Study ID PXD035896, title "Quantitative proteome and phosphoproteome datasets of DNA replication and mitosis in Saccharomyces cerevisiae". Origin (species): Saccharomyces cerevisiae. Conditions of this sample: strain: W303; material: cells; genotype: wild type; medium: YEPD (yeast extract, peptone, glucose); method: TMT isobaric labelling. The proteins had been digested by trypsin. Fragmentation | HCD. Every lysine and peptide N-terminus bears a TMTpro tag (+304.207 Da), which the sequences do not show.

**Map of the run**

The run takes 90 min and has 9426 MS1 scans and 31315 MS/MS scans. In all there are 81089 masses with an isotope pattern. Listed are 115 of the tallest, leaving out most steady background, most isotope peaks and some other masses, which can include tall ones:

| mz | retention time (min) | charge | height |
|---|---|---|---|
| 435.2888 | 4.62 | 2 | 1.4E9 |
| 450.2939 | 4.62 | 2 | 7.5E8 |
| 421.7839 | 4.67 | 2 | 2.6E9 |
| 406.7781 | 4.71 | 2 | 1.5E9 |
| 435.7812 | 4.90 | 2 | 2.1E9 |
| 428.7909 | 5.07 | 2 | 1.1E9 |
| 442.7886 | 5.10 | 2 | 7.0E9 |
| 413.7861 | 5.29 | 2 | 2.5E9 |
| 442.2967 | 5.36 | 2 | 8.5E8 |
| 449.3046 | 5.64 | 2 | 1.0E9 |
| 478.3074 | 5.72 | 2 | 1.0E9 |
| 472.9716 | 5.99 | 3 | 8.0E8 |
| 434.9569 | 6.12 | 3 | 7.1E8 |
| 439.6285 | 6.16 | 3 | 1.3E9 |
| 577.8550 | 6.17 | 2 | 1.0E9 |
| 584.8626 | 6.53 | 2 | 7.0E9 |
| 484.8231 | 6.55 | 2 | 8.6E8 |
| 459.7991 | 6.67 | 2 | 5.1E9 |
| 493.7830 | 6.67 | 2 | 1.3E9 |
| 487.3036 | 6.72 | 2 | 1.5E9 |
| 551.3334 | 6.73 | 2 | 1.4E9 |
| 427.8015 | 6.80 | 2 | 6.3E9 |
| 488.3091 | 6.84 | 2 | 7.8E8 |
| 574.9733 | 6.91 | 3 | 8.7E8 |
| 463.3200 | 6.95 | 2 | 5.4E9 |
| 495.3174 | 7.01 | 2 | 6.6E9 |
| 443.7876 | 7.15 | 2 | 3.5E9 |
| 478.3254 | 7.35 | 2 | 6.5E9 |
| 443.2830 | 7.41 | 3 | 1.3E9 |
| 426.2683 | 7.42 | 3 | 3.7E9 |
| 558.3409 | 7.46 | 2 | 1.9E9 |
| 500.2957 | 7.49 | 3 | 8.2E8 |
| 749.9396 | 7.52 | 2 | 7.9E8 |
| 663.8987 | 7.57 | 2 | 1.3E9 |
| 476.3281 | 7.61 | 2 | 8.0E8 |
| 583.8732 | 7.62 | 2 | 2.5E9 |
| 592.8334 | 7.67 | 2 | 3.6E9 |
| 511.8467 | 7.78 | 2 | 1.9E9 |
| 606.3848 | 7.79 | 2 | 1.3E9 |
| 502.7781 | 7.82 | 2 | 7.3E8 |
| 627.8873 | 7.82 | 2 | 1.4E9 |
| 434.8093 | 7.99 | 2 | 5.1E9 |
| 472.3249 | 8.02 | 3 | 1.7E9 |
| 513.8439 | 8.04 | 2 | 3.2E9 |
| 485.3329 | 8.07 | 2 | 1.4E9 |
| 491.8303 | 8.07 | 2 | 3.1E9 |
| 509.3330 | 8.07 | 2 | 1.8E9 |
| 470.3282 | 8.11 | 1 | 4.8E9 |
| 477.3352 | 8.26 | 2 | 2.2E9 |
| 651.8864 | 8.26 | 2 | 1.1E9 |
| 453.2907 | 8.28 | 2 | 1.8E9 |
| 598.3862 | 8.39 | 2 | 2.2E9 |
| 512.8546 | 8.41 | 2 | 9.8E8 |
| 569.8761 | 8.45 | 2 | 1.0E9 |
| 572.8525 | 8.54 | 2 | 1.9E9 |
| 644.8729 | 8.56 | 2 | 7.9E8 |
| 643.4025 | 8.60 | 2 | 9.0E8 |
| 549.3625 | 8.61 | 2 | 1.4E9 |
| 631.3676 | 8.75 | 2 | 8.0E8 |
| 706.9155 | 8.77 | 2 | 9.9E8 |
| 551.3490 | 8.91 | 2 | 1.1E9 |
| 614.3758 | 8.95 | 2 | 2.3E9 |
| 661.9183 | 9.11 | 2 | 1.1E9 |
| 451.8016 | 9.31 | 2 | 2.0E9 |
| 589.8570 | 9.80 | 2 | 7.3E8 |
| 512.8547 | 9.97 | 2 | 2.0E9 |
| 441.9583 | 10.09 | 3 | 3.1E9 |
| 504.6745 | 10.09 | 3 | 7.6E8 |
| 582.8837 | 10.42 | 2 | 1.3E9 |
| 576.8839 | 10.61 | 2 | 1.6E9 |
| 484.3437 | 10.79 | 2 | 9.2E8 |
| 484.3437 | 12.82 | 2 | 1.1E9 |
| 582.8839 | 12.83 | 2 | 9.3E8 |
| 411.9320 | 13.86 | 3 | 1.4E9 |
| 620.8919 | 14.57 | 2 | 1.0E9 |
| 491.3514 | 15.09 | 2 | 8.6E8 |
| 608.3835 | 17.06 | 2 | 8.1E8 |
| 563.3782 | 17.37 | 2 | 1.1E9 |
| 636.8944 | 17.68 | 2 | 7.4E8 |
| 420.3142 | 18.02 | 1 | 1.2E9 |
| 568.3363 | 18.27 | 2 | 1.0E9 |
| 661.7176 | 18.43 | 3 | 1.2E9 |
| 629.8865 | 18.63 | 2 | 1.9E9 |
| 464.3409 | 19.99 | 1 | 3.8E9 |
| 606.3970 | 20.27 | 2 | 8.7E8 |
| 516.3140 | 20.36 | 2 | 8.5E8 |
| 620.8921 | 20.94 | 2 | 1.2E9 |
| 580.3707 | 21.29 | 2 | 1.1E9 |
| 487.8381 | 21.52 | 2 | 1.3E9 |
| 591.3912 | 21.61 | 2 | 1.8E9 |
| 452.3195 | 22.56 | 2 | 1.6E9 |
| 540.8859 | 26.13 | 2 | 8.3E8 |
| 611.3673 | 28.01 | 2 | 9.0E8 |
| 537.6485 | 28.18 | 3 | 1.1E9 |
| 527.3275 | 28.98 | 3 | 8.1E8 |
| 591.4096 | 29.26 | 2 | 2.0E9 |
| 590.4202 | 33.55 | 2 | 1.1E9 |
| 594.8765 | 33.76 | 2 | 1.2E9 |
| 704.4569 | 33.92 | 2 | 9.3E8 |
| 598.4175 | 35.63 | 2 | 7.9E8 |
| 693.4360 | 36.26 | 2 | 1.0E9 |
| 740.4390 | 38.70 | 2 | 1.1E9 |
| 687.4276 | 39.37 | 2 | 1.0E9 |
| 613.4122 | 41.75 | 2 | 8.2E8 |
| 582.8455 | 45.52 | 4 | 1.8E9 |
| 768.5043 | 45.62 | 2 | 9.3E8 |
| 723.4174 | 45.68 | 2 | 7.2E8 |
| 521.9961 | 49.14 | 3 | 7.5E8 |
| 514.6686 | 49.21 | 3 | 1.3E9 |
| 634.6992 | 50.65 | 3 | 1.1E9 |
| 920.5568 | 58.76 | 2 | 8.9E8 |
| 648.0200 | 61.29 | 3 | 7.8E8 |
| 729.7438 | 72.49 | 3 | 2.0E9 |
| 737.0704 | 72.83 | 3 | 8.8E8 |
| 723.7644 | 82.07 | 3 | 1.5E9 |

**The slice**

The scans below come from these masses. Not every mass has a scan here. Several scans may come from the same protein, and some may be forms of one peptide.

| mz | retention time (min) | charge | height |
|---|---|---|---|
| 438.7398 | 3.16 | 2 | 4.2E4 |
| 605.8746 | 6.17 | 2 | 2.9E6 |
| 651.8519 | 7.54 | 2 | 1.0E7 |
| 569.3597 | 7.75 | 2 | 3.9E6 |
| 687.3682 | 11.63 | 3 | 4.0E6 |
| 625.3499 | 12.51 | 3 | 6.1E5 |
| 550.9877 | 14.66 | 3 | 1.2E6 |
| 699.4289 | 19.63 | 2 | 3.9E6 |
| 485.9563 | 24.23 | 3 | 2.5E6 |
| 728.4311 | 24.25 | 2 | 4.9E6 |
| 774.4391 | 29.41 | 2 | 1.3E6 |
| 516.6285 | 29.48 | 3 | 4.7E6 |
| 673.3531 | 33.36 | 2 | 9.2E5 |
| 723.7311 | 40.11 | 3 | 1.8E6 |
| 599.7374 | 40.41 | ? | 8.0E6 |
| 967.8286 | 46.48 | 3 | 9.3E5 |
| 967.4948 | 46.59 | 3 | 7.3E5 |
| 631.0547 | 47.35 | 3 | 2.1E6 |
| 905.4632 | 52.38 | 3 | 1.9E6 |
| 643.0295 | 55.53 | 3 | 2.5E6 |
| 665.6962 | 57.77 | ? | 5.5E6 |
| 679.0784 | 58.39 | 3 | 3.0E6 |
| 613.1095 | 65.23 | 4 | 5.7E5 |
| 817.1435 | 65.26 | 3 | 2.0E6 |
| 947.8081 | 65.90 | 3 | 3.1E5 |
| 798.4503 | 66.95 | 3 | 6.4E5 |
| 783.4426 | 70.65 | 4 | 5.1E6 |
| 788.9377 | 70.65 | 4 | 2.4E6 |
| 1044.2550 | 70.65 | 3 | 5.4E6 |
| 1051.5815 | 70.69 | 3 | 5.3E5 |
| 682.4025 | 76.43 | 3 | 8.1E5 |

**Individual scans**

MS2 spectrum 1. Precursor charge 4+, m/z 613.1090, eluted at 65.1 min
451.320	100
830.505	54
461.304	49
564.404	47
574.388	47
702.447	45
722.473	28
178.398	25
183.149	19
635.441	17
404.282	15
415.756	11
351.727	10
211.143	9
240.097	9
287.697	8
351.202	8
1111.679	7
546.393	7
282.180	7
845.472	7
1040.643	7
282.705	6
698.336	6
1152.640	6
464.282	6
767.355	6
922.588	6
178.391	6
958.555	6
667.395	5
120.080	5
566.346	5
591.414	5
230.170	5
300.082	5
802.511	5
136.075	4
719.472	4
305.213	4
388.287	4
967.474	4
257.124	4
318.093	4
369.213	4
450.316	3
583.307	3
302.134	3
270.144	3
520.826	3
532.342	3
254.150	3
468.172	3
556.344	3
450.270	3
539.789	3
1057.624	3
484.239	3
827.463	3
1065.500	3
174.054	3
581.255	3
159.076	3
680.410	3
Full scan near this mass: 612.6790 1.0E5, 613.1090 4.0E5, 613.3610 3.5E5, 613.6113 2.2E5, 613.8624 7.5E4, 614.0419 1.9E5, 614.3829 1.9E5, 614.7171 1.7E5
Candidate sequences: {"VGLQQPIASVDDSLSAIK": 0.99}
Protein: Monothiol glutaredoxin-6 (GRX6, Q12438)
Explained peaks:
y1: 451.320
y2: 564.404
y2^2+: 282.705
y3: 635.441
y4: 722.473
y6: 922.588
y8: 1152.640
b1: 404.282
b2: 461.304
b3: 574.388
b4: 702.447
b5: 830.505
b7: 1040.643
b8: 1111.679
a3: 546.393
a5: 802.511
int(AS): 159.076
int(PI-CO): 183.149
int(PI): 211.143
int(QQ): 257.124
int(PIA): 282.180
int(DDS-H2O): 300.082
int(SVD): 302.134
int(DDS): 318.093
int(PIAS): 369.213
int(PIASVD): 583.307
whole tag: 305.213

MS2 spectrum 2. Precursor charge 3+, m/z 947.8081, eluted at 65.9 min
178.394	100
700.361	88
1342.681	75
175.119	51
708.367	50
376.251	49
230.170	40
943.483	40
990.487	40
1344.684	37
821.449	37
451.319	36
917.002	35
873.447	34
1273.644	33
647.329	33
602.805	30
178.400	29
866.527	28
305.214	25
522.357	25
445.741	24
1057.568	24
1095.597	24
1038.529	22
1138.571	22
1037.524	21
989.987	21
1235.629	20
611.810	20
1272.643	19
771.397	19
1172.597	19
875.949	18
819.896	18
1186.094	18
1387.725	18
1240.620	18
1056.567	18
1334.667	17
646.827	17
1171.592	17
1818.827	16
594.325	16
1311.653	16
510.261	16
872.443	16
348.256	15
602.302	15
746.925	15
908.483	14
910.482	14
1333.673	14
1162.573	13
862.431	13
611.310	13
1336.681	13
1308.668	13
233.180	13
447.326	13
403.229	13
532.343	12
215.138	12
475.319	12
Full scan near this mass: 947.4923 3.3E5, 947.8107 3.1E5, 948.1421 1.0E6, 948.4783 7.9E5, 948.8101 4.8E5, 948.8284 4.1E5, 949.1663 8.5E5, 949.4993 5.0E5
Candidate sequences: {"MSANISETTAMITDIANAPAEIDR isolated at M+2": 0.55, "MSANISETTAMITDIAN(deam)APAEIDR isolated at M+1": 0.35}
Protein: Pyruvate decarboxylase isozyme 2 (PDC5, P16467)
Explained peaks for the first candidate:
y1: 175.119
y3: 403.229
y6: 700.361
y7: 771.397
b3: 594.325
b4: 708.367
b5: 821.449
b6: 908.483
b7: 1037.524
b8: 1138.571
whole tag: 305.214
b7 iso1: 1038.529

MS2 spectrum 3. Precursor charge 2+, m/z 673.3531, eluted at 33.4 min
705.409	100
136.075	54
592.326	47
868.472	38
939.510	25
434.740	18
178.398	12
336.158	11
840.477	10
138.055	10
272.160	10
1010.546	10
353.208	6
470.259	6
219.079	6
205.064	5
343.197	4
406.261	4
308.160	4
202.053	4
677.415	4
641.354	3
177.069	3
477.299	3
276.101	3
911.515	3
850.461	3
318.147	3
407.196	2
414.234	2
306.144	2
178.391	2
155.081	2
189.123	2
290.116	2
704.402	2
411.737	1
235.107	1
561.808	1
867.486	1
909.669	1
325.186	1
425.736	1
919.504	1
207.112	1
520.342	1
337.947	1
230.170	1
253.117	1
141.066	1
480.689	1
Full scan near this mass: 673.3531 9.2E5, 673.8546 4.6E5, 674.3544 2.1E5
Candidate sequences: {"TADLYAAM(ox)GL": 0.99}
Protein: Zuotin (ZUO1, P32527)
Explained peaks:
y2: 189.123
y3: 336.158
y4: 407.196
b1: 406.261
b2: 477.299
b3: 592.326
b4: 705.409
b5: 868.472
b6: 939.510
b7: 1010.546
y3-CH4SO: 272.160
y3-H2O: 318.147
y4-CH4SO: 343.197
y5-CH4SO: 414.234
b5-H2O: 850.461
a4: 677.415
a5: 840.477
a6: 911.515
precursor-CH4SO^2+: 641.354
int(M(ox)G-CO): 177.069
int(M(ox)G): 205.064
int(YA-CO): 207.112
int(AM(ox)): 219.079
int(YA): 235.107
int(AM(ox)G): 276.101
int(AAM(ox)): 290.116
int(YAA): 306.144
immonium Y: 136.075

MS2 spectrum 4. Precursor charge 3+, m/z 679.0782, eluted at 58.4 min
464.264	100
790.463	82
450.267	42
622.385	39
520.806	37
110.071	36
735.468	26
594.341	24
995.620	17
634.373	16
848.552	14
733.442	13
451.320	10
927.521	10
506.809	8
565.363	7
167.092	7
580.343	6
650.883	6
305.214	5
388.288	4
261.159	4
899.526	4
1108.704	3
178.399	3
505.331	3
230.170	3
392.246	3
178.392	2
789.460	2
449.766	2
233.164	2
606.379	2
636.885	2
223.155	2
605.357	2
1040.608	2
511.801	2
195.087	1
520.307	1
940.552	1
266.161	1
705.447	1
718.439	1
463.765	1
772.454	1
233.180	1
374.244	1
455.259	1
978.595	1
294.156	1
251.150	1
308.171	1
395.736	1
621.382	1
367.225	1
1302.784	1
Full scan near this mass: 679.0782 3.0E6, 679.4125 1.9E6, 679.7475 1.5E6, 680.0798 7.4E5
Candidate sequences: {"SIEVGHIFLLGNK": 0.99}
Protein: Probable proline--tRNA ligase, mitochondrial (AIM10, P39965)
Explained peaks:
y1: 451.320
y2: 565.363
y3: 622.385
y4: 735.468
y5: 848.552
y6: 995.620
y7: 1108.704
y9: 1302.784
b1: 392.246
b2: 505.331
b3: 634.373
b4: 733.442
b5: 790.463
b6: 927.521
b6^2+: 464.264
b7: 1040.608
b7^2+: 520.806
b8^2+: 594.341
b9^2+: 650.883
y3-NH3: 605.357
y4-NH3: 718.439
y6-NH3: 978.595
b5-H2O: 772.454
b6-H2O^2+: 455.259
b7-H2O^2+: 511.801
a3: 606.379
a4: 705.447
a6: 899.526
int(GH-CO): 167.092
int(GH): 195.087
int(HI-CO): 223.155
int(IF-CO): 233.164
int(HI): 251.150
int(IF): 261.159
int(VGH): 294.156
int(GHI): 308.171
int(IFL): 374.244
immonium H: 110.071
whole tag: 305.214

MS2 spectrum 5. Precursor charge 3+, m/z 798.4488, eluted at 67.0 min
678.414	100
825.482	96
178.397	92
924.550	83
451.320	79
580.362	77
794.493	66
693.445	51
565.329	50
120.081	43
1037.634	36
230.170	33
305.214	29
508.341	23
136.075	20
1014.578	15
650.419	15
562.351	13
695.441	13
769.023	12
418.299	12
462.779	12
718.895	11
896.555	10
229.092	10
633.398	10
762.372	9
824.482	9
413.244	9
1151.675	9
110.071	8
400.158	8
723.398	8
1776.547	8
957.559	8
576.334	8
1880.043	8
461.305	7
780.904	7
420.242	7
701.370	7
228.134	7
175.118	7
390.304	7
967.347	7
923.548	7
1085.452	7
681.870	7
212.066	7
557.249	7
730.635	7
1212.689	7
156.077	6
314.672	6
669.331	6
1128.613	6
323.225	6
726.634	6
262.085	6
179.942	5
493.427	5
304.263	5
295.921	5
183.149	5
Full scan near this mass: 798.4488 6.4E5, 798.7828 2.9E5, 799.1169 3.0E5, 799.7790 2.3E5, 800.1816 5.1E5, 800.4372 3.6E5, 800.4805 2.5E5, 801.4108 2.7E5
Candidate sequences: {"PYIFVLNNNGYTIEK": 0.99}
Protein: Pyruvate decarboxylase isozyme 2 (PDC5, P16467)
Explained peaks:
y1: 451.320
y2: 580.362
y3: 693.445
y4: 794.493
y5: 957.559
y6: 1014.578
y7: 1128.613
b2: 565.329
b3: 678.414
b4: 825.482
b5: 924.550
b6: 1037.634
b7: 1151.675
y2-H2O: 562.351
a3: 650.419
a5: 896.555
int(LN): 228.134
int(NN): 229.092
int(NNNG): 400.158
immonium F: 120.081
immonium Y: 136.075
whole tag: 305.214

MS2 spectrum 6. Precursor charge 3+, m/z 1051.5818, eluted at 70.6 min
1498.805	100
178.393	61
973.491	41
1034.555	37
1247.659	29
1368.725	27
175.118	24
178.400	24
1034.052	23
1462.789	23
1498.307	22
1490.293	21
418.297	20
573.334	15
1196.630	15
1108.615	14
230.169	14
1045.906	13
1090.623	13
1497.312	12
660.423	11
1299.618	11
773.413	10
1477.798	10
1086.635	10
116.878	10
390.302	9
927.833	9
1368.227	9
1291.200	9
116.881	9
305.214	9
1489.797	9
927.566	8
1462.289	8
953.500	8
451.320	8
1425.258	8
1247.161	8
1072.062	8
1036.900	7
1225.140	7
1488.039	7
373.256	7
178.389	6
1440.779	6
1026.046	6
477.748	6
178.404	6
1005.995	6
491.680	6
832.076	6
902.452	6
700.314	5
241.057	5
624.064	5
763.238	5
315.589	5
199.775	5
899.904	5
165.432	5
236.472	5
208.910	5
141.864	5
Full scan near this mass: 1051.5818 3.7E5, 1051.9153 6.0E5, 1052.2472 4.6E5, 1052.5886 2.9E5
Candidate sequences: {"LLETPIDLSLKPNDAEAEAEVVR with a sodium ion in place of a proton (+21.982 Da); the site is not settled": 0.90}
Protein: Pyruvate decarboxylase isozyme 2 (PDC5, P16467)
Explained peaks:
y1: 175.118
y3: 373.256
y5: 573.334
y7: 773.413
y8: 902.452
y9: 973.491
y12: 1299.618
y19^2+: 1196.630
y20^2+: 1247.161
y22^2+: 1368.227
b1: 418.297
b3: 660.423
b7: 1108.615
b11^2+: 927.566
b14^2+: 1090.623
b22^2+: 1489.797
a1: 390.302
precursor-NH3^3+: 1045.906
whole tag: 305.214
y22^2+ iso1: 1368.725
b22^2+ iso1: 1490.293

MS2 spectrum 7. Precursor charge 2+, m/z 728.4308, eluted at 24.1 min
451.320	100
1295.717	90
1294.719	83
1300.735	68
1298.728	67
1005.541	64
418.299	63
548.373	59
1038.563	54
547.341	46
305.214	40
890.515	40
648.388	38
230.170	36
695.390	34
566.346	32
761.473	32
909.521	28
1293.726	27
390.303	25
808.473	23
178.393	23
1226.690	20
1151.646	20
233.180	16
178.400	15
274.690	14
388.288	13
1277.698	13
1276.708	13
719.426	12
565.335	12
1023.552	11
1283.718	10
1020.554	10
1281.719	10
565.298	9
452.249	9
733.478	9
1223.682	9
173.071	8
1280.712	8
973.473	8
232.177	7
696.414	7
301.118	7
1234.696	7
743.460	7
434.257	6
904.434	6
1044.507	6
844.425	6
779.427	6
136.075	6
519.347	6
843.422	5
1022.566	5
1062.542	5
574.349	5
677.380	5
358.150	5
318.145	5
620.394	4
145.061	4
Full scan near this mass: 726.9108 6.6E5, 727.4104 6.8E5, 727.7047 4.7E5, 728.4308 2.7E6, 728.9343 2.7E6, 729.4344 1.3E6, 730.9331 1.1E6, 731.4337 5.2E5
Candidate sequences: {"IETLEDK": 0.99}
Protein: Prefoldin subunit 4 (GIM3, P53900)
Explained peaks:
y1: 451.320
y2: 566.346
y3: 695.390
y4: 808.473
y5: 909.521
y6: 1038.563
b1: 418.299
b2: 547.341
b3: 648.388
b4: 761.473
b5: 890.515
b6: 1005.541
y3-H2O: 677.380
y6-H2O: 1020.554
b4-H2O: 743.460
a1: 390.303
a2: 519.347
a3: 620.394
a4: 733.478
precursor-H2O^2+: 719.426
whole tag: 305.214

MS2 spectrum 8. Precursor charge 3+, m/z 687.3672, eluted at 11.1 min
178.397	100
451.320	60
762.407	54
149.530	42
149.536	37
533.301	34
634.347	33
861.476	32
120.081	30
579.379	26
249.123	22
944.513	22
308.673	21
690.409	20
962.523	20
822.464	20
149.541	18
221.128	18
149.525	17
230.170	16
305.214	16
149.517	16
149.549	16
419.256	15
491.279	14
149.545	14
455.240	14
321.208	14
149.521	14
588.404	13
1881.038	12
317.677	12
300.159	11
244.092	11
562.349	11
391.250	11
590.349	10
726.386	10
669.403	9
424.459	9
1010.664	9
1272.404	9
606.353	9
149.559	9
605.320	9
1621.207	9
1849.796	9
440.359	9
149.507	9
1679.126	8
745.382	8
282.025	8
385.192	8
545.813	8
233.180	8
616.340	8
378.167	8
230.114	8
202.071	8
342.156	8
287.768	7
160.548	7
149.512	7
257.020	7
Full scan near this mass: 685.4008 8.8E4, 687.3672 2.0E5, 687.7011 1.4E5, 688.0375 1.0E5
Candidate sequences: {"NNTQVTFEDQQK": 0.99}
Protein: Prefoldin subunit 4 (GIM3, P53900)
Explained peaks:
y1: 451.320
y2: 579.379
y4: 822.464
b1: 419.256
b2: 533.301
b3: 634.347
b4: 762.407
b5: 861.476
b6: 962.523
y2-NH3: 562.349
y3-NH3: 690.409
b3-H2O: 616.340
b4-NH3: 745.382
b6-H2O: 944.513
a3: 606.353
int(TFE): 378.167
immonium F: 120.081
whole tag: 305.214

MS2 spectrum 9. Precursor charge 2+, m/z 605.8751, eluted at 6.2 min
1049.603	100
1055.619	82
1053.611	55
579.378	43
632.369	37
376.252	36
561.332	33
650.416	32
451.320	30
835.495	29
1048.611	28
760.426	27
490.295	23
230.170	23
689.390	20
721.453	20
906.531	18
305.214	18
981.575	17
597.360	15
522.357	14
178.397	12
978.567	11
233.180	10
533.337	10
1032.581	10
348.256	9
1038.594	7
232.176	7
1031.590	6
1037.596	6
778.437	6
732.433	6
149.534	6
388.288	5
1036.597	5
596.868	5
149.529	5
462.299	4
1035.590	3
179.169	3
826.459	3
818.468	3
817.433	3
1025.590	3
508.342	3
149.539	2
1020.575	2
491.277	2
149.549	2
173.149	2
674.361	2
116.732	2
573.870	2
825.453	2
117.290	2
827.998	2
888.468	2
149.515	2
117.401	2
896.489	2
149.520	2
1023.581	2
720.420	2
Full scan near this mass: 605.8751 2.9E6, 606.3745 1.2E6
Candidate sequences: {"ANAAGAK": 0.99}
Protein: Zuotin (ZUO1, P32527)
Explained peaks:
y1: 451.320
y2: 522.357
y3: 579.378
y4: 650.416
y5: 721.453
y6: 835.495
b1: 376.252
b2: 490.295
b3: 561.332
b4: 632.369
b5: 689.390
b6: 760.426
y6-NH3: 818.468
a1: 348.256
a2: 462.299
a3: 533.337
a6: 732.433
precursor-H2O^2+: 596.868
precursor-NH3^2+: 597.360
whole tag: 305.214

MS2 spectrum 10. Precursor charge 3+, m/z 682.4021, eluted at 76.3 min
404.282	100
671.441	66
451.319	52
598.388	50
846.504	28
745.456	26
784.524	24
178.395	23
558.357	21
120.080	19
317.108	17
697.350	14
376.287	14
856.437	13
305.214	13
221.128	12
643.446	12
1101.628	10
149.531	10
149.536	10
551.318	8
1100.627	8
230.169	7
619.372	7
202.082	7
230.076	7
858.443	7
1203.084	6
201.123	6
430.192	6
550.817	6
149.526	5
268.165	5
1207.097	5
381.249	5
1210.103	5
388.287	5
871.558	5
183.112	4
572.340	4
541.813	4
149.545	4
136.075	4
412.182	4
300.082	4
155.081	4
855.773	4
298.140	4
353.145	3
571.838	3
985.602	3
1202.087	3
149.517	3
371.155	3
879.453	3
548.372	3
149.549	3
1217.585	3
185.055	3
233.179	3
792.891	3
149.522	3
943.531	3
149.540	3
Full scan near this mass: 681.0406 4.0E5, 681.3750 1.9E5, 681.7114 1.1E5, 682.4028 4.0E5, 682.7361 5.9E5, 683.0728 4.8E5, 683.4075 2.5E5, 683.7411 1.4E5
Candidate sequences: {"VPGLLSNDVTFFK": 0.99}
Protein: Nucleoporin NUP100/NSP100 (NUP100, Q02629)
Explained peaks:
y1: 451.319
y2: 598.388
y3: 745.456
y4: 846.504
b1: 404.282
b3: 558.357
b4: 671.441
b5: 784.524
b6: 871.558
b7: 985.602
b8: 1100.627
a1: 376.287
a4: 643.446
int(PG): 155.081
int(LS-H2O): 183.112
int(LS): 201.123
int(SN): 202.082
int(ND): 230.076
int(PGL): 268.165
int(SND): 317.108
int(PGLL): 381.249
int(LSND): 430.192
immonium F: 120.080
whole tag: 305.214
b8 iso1: 1101.628

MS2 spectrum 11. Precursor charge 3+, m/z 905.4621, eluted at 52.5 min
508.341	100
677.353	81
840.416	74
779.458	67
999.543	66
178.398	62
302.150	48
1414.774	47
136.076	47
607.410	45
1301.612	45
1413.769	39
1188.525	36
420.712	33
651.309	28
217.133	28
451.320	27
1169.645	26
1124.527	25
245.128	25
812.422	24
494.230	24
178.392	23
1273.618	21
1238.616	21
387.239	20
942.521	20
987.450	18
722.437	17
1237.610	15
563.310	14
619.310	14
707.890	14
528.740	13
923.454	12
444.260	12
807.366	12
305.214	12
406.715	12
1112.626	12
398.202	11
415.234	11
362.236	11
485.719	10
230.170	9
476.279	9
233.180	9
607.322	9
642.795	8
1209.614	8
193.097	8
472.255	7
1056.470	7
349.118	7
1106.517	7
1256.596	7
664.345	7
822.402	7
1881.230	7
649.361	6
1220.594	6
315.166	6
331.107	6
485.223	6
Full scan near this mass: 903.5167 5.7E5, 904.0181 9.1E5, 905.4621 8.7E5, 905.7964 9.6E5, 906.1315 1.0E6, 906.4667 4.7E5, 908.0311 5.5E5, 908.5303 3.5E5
Candidate sequences: {"GGGSNYM(ox)SNLPFGLGYGDVGK": 0.99}
Protein: DNA-directed RNA polymerase III subunit RPC7 (RPC31, P17890)
Explained peaks:
y1: 451.320
y2: 508.341
y3: 607.410
y4: 722.437
y5: 779.458
y6: 942.521
y7: 999.543
y8: 1112.626
y9: 1169.645
y11: 1413.769
b1: 362.236
b3: 476.279
b4: 563.310
b5: 677.353
b6: 840.416
b7: 987.450
b9: 1188.525
b10: 1301.612
b6-H2O: 822.402
b7-CH4SO: 923.454
b8-H2O: 1056.470
b9-CH4SO: 1124.527
b10-CH4SO: 1237.610
a5: 649.361
a6: 812.422
a10: 1273.618
int(PF-CO): 217.133
int(PF): 245.128
int(PFG): 302.150
int(SNL): 315.166
int(M(ox)SN-H2O): 331.107
int(M(ox)SN): 349.118
int(LPFG): 415.234
int(NLPF): 472.255
immonium Y: 136.076
whole tag: 305.214
b10-CH4SO iso1: 1238.616
y11 iso1: 1414.774

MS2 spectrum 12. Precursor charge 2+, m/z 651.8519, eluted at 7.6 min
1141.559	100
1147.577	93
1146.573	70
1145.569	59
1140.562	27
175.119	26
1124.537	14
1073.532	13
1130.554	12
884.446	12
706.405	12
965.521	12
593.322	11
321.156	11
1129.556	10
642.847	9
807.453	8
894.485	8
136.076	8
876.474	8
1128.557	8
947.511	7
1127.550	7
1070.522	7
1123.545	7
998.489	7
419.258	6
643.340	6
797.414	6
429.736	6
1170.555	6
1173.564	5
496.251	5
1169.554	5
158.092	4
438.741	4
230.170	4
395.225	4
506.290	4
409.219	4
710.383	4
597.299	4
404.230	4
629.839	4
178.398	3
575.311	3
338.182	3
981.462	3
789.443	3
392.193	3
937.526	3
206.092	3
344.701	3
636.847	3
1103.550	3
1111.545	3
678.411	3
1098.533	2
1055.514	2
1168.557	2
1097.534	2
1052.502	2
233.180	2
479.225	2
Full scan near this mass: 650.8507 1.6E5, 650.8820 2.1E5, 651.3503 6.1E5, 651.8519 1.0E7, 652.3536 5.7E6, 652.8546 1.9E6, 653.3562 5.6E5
Candidate sequences: {"NSSLTSAYR": 0.99}
Protein: Nucleoporin NUP100/NSP100 (NUP100, Q02629)
Explained peaks:
y1: 175.119
y2: 338.182
y3: 409.219
y4: 496.251
y5: 597.299
y6: 710.383
y7: 797.414
y8: 884.446
b1: 419.258
b2: 506.290
b3: 593.322
b4: 706.405
b5: 807.453
b6: 894.485
b7: 965.521
y1-NH3: 158.092
y2-NH3: 321.156
y3-NH3: 392.193
y4-NH3: 479.225
b3-H2O: 575.311
b5-H2O: 789.443
b6-H2O: 876.474
b7-H2O: 947.511
a4: 678.411
a7: 937.526
precursor-H2O^2+: 642.847
precursor-NH3^2+: 643.340
immonium Y: 136.076

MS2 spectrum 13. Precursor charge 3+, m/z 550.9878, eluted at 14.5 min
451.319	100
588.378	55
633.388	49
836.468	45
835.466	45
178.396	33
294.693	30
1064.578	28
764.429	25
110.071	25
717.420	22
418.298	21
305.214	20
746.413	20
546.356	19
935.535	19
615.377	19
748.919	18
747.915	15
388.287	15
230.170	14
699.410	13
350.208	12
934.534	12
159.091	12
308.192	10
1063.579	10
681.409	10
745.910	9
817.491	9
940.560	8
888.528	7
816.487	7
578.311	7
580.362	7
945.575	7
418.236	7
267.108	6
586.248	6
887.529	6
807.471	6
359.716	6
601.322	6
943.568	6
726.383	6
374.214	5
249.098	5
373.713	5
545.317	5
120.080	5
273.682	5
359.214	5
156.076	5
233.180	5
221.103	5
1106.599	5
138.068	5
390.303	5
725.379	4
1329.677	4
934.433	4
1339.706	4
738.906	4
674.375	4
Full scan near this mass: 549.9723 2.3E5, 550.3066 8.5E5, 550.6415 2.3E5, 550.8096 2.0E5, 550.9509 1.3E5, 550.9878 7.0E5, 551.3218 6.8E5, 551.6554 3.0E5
Candidate sequences: {"LQSMAVEHK": 0.99}
Protein: Bifunctional purine biosynthetic protein ADE5,7 (ADE57, P07244)
Explained peaks:
y1: 451.319
y2: 588.378
y2^2+: 294.693
y3: 717.420
y3^2+: 359.214
y4: 816.487
y5: 887.529
b1: 418.298
b2: 546.356
b3: 633.388
b4: 764.429
b5: 835.466
b6: 934.534
b7: 1063.579
y3-H2O: 699.410
y3-H2O^2+: 350.208
b3-H2O: 615.377
b4-H2O: 746.413
a1: 390.303
a5: 807.471
precursor-NH3^3+: 545.317
int(EH-H2O): 249.098
int(EH): 267.108
immonium H: 110.071
whole tag: 305.214
b5 iso1: 836.468

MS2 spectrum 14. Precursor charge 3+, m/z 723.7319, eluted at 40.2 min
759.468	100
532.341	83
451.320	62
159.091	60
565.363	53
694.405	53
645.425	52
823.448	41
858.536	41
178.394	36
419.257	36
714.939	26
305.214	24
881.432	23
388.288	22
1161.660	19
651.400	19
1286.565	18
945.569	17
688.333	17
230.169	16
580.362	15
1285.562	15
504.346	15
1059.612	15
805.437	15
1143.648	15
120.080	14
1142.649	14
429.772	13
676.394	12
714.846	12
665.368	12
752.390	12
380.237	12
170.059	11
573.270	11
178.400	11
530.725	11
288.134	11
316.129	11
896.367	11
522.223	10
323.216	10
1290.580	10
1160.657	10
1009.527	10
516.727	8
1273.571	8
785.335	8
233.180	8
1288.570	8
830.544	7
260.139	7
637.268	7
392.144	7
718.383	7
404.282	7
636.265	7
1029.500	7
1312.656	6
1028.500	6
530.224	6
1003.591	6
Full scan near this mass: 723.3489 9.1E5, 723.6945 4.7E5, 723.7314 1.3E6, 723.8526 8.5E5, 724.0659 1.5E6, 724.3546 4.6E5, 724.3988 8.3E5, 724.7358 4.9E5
Candidate sequences: {"NILNVSGGTWEENK": 0.99}
Protein: Multifunctional tryptophan biosynthesis protein (TRP3, P00937)
Explained peaks:
y1: 451.320
y2: 565.363
y3: 694.405
y4: 823.448
y5: 1009.527
b1: 419.257
b2: 532.341
b3: 645.425
b4: 759.468
b5: 858.536
b6: 945.569
b8: 1059.612
b9: 1160.657
y3-H2O: 676.394
y4-H2O: 805.437
b9-H2O: 1142.649
a2: 504.346
a5: 830.544
int(TW-CO): 260.139
int(TW): 288.134
int(WE): 316.129
immonium W: 159.091
whole tag: 305.214
b9-H2O iso1: 1143.648

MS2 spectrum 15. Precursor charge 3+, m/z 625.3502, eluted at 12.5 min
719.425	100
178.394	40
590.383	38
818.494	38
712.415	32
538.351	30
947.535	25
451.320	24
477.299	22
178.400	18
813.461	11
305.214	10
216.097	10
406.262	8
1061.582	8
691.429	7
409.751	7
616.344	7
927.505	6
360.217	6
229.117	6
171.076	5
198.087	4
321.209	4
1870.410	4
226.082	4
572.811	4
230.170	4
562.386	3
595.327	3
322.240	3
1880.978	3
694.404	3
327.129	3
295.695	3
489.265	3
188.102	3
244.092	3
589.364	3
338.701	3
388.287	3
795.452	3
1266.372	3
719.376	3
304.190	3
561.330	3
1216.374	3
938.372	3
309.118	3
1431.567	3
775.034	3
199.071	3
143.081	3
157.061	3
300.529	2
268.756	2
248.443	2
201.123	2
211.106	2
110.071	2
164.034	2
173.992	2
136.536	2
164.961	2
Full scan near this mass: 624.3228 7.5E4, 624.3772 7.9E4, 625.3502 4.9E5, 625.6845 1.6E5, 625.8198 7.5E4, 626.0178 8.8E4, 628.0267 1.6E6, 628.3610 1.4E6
Candidate sequences: {"TAIEVENTSSSK": 0.99}
Protein: Glucose-6-phosphate 1-epimerase (YMR099C, Q03161)
Explained peaks:
y1: 451.320
y2: 538.351
y4: 712.415
y5: 813.461
y6: 927.505
b1: 406.262
b2: 477.299
b3: 590.383
b4: 719.425
b5: 818.494
b6: 947.535
b7: 1061.582
y3-H2O^2+: 304.190
y4-H2O: 694.404
y5-H2O: 795.452
a3: 562.386
a4: 691.429
int(NT-CO): 188.102
int(NT-H2O): 198.087
int(EV-CO): 201.123
int(EV-H2O): 211.106
int(NT): 216.097
int(EN-H2O): 226.082
int(EV): 229.117
int(EN): 244.092
whole tag: 305.214

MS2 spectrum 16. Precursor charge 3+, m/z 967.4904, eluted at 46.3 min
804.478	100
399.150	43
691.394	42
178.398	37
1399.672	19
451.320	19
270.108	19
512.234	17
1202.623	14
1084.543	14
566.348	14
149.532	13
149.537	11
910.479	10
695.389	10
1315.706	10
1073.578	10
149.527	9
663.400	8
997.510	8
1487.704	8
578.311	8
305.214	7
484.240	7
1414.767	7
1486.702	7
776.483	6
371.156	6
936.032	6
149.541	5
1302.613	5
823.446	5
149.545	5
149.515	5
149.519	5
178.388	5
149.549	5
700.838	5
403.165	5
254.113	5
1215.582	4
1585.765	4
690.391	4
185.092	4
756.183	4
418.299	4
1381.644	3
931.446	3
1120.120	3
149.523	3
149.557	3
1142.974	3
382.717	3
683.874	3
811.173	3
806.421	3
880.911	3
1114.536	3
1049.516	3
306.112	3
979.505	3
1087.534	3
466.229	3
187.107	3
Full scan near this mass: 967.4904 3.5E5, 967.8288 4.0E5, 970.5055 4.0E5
Candidate sequences: {"SEGLLPGDELVSPSMSSSQEDK": 0.99}
Protein: Serine/threonine-protein phosphatase 4 regulatory subunit 2 (PSY4, P38193)
Explained peaks:
y1: 451.320
y2: 566.348
y3: 695.389
y4: 823.446
y5: 910.479
y6: 997.510
y7: 1084.543
y8: 1215.582
y9: 1302.613
y10: 1399.672
y11: 1486.702
y12: 1585.765
b3: 578.311
b4: 691.394
b5: 804.478
b8: 1073.578
b9: 1202.623
b10: 1315.706
b11: 1414.767
y4-NH3: 806.421
y6-H2O: 979.505
a4: 663.400
a5: 776.483
int(SP): 185.092
int(VS): 187.107
int(PGD): 270.108
int(SMS): 306.112
int(PGDE): 399.150
int(SPSM): 403.165
int(PGDEL): 512.234
whole tag: 305.214
y11 iso1: 1487.704

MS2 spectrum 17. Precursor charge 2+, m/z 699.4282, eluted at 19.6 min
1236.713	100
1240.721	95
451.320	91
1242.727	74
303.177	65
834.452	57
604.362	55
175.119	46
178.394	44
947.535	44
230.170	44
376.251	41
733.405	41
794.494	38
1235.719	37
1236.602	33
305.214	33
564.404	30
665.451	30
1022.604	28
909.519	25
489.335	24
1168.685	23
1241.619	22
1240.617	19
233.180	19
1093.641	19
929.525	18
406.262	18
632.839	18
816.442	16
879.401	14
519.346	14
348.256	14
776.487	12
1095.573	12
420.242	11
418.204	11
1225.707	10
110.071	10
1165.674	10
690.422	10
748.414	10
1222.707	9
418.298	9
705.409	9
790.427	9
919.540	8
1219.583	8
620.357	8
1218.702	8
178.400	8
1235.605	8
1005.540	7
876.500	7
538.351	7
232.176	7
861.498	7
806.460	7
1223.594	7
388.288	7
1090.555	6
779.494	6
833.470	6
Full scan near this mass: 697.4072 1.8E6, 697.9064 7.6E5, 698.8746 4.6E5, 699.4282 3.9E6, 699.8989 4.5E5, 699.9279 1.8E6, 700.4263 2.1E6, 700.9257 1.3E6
Candidate sequences: {"ALDETIK": 0.99}
Protein: DASH complex subunit DAD3 (DAD3, P69850)
Explained peaks:
y1: 451.320
y2: 564.404
y3: 665.451
y4: 794.494
y5: 909.519
y6: 1022.604
b1: 376.251
b2: 489.335
b3: 604.362
b4: 733.405
b5: 834.452
b6: 947.535
y4-H2O: 776.487
b5-H2O: 816.442
b6-H2O: 929.525
a1: 348.256
a4: 705.409
a5: 806.460
a6: 919.540
precursor-H2O^2+: 690.422
whole tag: 305.214

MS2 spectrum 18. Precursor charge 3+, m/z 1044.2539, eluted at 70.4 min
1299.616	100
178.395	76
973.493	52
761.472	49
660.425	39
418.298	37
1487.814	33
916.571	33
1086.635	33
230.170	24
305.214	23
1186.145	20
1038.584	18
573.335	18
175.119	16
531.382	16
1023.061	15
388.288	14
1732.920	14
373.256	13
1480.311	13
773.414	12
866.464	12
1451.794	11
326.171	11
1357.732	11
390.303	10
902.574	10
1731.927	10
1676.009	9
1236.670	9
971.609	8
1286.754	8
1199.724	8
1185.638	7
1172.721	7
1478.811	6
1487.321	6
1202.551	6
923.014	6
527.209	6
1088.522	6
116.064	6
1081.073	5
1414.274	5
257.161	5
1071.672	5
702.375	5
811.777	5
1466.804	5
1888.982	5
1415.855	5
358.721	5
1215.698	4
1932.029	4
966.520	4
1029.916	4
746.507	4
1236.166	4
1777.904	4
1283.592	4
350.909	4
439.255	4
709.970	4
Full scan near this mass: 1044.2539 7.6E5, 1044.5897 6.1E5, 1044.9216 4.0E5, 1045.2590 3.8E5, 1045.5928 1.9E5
Compared with scan 6, the neutral mass is about 21.98 Da lighter. The peaks in common include that scan's b1, b3, y1, y3, y5, y7, y9 and y12. Shifted by that mass, divided by the ion's charge: scan 6's b7 to 1086.635, b11^2+ to 916.571, b22^2+ to 1478.811, y19^2+ to 1185.638, y20^2+ to 1236.166.
Candidate sequences: {"LLETPIDLSLKPNDAEAEAEVVR": 0.99}
Protein: Pyruvate decarboxylase isozyme 2 (PDC5, P16467)
Explained peaks:
y1: 175.119
y3: 373.256
y5: 573.335
y6: 702.375
y7: 773.414
y9: 973.493
y10: 1088.522
y12: 1299.616
y13: 1731.927
y13^2+: 866.464
y15: 1932.029
y15^2+: 966.520
y16^2+: 1023.061
y19^2+: 1185.638
y20^2+: 1236.166
b1: 418.298
b2: 531.382
b3: 660.425
b4: 761.472
b6: 971.609
b7: 1086.635
b8: 1199.724
b9: 1286.754
b11^2+: 916.571
b22^2+: 1478.811
y2-NH3: 257.161
a1: 390.303
precursor-NH3^3+: 1038.584
int(PID): 326.171
int(PIDL): 439.255
int(PNDAE): 527.209
int(LSLK): 746.507
whole tag: 305.214
y20^2+ iso1: 1236.670
y13 iso1: 1732.920

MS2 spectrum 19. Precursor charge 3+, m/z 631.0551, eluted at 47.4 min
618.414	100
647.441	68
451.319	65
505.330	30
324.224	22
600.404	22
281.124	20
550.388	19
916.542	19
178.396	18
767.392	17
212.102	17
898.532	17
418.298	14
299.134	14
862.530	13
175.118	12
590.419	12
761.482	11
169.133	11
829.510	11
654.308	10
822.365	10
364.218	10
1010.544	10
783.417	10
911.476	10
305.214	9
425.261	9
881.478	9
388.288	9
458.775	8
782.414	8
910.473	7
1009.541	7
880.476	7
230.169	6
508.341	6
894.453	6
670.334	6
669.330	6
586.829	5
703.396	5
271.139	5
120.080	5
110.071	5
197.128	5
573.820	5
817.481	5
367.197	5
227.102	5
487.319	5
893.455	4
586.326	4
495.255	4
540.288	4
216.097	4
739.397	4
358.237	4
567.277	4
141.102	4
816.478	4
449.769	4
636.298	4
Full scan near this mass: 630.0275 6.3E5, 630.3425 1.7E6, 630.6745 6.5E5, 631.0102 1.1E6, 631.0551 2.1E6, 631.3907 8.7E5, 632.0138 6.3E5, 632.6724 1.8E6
Candidate sequences: {"ISIPNSITNPVK": 0.99}
Protein: Nucleoporin NUP100/NSP100 (NUP100, Q02629)
Explained peaks:
y1: 451.319
y2: 550.388
y3: 647.441
y3^2+: 324.224
y4: 761.482
y5: 862.530
b1: 418.298
b2: 505.330
b3: 618.414
b5: 829.510
b6: 916.542
b2-H2O: 487.319
b3-H2O: 600.404
b6-H2O: 898.532
a3: 590.419
int(PV-CO): 169.133
int(PV): 197.128
int(PN): 212.102
int(TN): 216.097
int(PNS-H2O): 281.124
int(PNS): 299.134
whole tag: 305.214

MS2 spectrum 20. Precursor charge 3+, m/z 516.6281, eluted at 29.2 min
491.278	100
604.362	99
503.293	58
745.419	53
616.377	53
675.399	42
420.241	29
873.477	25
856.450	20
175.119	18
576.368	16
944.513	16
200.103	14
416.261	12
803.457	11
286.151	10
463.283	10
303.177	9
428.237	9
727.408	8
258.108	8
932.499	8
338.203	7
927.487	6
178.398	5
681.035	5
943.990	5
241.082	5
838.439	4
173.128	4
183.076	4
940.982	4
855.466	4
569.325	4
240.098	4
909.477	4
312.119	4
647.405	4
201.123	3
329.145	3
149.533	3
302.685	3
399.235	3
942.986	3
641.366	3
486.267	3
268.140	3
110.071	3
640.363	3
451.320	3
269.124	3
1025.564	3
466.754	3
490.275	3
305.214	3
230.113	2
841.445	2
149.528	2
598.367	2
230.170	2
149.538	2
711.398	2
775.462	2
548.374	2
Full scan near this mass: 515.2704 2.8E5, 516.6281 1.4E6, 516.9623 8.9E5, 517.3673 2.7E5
Candidate sequences: {"DAIAQELSLQR": 0.99}
Protein: Prefoldin subunit 4 (GIM3, P53900)
Explained peaks:
y1: 175.119
y2: 303.177
y3: 416.261
y4: 503.293
y5: 616.377
y6: 745.419
y7: 873.477
y8: 944.513
b1: 420.241
b2: 491.278
b3: 604.362
b4: 675.399
b5: 803.457
b6: 932.499
y2-NH3: 286.151
y3-NH3: 399.235
y4-NH3: 486.267
y5-H2O: 598.367
y6-H2O: 727.408
y7-H2O: 855.466
y7-NH3: 856.450
y7-H2O^2+: 428.237
y8-NH3: 927.487
a2: 463.283
a3: 576.368
a4: 647.405
a5: 775.462
int(LS-CO): 173.128
int(AQ): 200.103
int(LS): 201.123
int(QE-CO): 230.113
int(QE-H2O): 240.098
int(QE): 258.108
int(AQE): 329.145
whole tag: 305.214

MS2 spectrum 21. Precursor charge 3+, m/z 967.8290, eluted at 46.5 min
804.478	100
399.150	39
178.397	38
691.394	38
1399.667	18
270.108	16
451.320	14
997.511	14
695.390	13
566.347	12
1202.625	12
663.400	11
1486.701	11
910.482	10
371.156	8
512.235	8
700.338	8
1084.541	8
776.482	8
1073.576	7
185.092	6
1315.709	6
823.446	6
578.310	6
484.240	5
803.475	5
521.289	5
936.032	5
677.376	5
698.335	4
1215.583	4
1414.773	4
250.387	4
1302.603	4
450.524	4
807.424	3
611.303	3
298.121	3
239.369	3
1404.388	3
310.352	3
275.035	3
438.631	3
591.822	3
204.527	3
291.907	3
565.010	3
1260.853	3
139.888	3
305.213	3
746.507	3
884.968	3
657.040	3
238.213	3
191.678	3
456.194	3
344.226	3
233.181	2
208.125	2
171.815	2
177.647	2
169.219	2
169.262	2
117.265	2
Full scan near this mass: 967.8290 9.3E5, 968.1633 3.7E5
Candidate sequences: {"SEGLLPGDELVSPSMSSSQEDK isolated at M+1": 0.99}
Protein: Serine/threonine-protein phosphatase 4 regulatory subunit 2 (PSY4, P38193)
Explained peaks:
y1: 451.320
y2: 566.347
y3: 695.390
y4: 823.446
y5: 910.482
y6: 997.511
y7: 1084.541
y8: 1215.583
y10: 1399.667
y10^2+: 700.338
y11: 1486.701
b2: 521.289
b3: 578.310
b4: 691.394
b5: 804.478
b8: 1073.576
b9: 1202.625
b10: 1315.709
b11: 1414.773
y3-H2O: 677.376
a4: 663.400
a5: 776.482
int(SP): 185.092
int(PGD): 270.108
int(PGDE): 399.150
int(PGDEL): 512.235
int(PGDELV): 611.303
whole tag: 305.213

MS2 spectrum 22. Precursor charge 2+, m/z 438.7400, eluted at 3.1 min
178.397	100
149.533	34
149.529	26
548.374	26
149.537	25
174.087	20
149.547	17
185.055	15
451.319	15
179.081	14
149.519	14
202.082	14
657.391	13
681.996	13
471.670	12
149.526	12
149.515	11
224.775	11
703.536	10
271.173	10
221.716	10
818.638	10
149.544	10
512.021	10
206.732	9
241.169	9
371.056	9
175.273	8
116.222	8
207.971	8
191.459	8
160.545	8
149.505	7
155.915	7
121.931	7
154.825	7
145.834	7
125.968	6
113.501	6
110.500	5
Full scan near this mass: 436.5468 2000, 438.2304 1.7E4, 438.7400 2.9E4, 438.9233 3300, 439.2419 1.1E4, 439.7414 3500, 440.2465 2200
Candidate sequences: no peptide assigned

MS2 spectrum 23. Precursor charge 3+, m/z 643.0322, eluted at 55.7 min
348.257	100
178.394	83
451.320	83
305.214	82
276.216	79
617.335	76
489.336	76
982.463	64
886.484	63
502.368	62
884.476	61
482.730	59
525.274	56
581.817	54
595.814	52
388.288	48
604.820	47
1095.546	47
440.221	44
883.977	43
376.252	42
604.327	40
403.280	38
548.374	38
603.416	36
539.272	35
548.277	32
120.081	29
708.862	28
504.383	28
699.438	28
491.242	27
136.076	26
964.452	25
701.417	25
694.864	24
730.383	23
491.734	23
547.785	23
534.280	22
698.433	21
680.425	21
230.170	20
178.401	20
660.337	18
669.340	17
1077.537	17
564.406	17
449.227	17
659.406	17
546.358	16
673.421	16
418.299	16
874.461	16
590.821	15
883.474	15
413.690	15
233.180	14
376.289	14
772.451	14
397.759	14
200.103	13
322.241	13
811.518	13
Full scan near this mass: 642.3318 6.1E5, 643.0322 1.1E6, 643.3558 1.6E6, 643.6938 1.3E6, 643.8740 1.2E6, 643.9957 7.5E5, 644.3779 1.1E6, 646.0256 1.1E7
Candidate sequences: no confident match

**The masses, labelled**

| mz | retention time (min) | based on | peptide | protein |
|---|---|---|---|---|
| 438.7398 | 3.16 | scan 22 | unlabelled | - |
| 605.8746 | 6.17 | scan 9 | ANAAGAK | ZUO1 |
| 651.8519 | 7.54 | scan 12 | NSSLTSAYR | NUP100 |
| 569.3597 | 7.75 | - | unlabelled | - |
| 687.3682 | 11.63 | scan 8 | NNTQVTFEDQQK | GIM3 |
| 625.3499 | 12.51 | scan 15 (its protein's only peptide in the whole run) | TAIEVENTSSSK | YMR099C (rests on one peptide) |
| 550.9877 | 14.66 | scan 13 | LQSMAVEHK | ADE57 |
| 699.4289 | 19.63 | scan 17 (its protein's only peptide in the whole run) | ALDETIK | DAD3 (rests on one peptide) |
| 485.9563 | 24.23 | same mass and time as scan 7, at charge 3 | IETLEDK | GIM3 |
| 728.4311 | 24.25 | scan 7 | IETLEDK | GIM3 |
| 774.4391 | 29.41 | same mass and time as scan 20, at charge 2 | DAIAQELSLQR | GIM3 |
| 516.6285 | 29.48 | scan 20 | DAIAQELSLQR | GIM3 |
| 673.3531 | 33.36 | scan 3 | TADLYAAM(ox)GL | ZUO1 |
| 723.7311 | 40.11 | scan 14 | NILNVSGGTWEENK | TRP3 |
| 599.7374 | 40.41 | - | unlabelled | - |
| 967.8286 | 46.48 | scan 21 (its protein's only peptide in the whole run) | SEGLLPGDELVSPSMSSSQEDK isolated at M+1 | PSY4 (rests on one peptide) |
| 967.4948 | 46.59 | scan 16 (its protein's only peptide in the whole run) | SEGLLPGDELVSPSMSSSQEDK | PSY4 (rests on one peptide) |
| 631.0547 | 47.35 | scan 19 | ISIPNSITNPVK | NUP100 |
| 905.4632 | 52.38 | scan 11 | GGGSNYM(ox)SNLPFGLGYGDVGK | RPC31 |
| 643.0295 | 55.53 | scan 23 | unlabelled | - |
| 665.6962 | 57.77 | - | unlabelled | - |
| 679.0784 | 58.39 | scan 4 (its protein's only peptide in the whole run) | SIEVGHIFLLGNK | AIM10 (rests on one peptide) |
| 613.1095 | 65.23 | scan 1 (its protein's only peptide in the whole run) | VGLQQPIASVDDSLSAIK | GRX6 (rests on one peptide) |
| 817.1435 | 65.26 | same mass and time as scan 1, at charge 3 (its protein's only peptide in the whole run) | VGLQQPIASVDDSLSAIK | GRX6 (rests on one peptide) |
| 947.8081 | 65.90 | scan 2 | MSANISETTAMITDIANAPAEIDR isolated at M+2 (uncertain) | PDC5 |
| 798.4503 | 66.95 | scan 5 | PYIFVLNNNGYTIEK | PDC5 |
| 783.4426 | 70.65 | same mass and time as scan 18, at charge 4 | LLETPIDLSLKPNDAEAEAEVVR | PDC5 |
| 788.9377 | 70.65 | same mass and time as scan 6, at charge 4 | LLETPIDLSLKPNDAEAEAEVVR with a sodium ion in place of a proton (+21.982 Da); the site is not settled | PDC5 |
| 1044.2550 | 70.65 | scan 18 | LLETPIDLSLKPNDAEAEAEVVR | PDC5 |
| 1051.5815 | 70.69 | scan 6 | LLETPIDLSLKPNDAEAEAEVVR, carrying a sodium ion in place of a proton (+21.982 Da) at an undetermined site | PDC5 |
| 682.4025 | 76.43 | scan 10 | VPGLLSNDVTFFK | NUP100 |

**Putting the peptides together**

- Scans 2, 5, 6 and 18: 3 peptides of Pyruvate decarboxylase isozyme 2 (PDC5, P16467). These scans cover residues 128-151, 180-202 and 464-478 of its 563 residues.
- Scans 3 and 9: 2 peptides of Zuotin (ZUO1, P32527). These scans cover residues 95-104 and 402-408 of its 433 residues.
- Scans 7, 8 and 20: 3 peptides of Prefoldin subunit 4 (GIM3, P53900). These scans cover residues 10-21, 33-43 and 96-102 of its 129 residues.
- Scans 10, 12 and 19: 3 peptides of Nucleoporin NUP100/NSP100 (NUP100, Q02629). These scans cover residues 617-628, 641-649 and 802-814 of its 959 residues.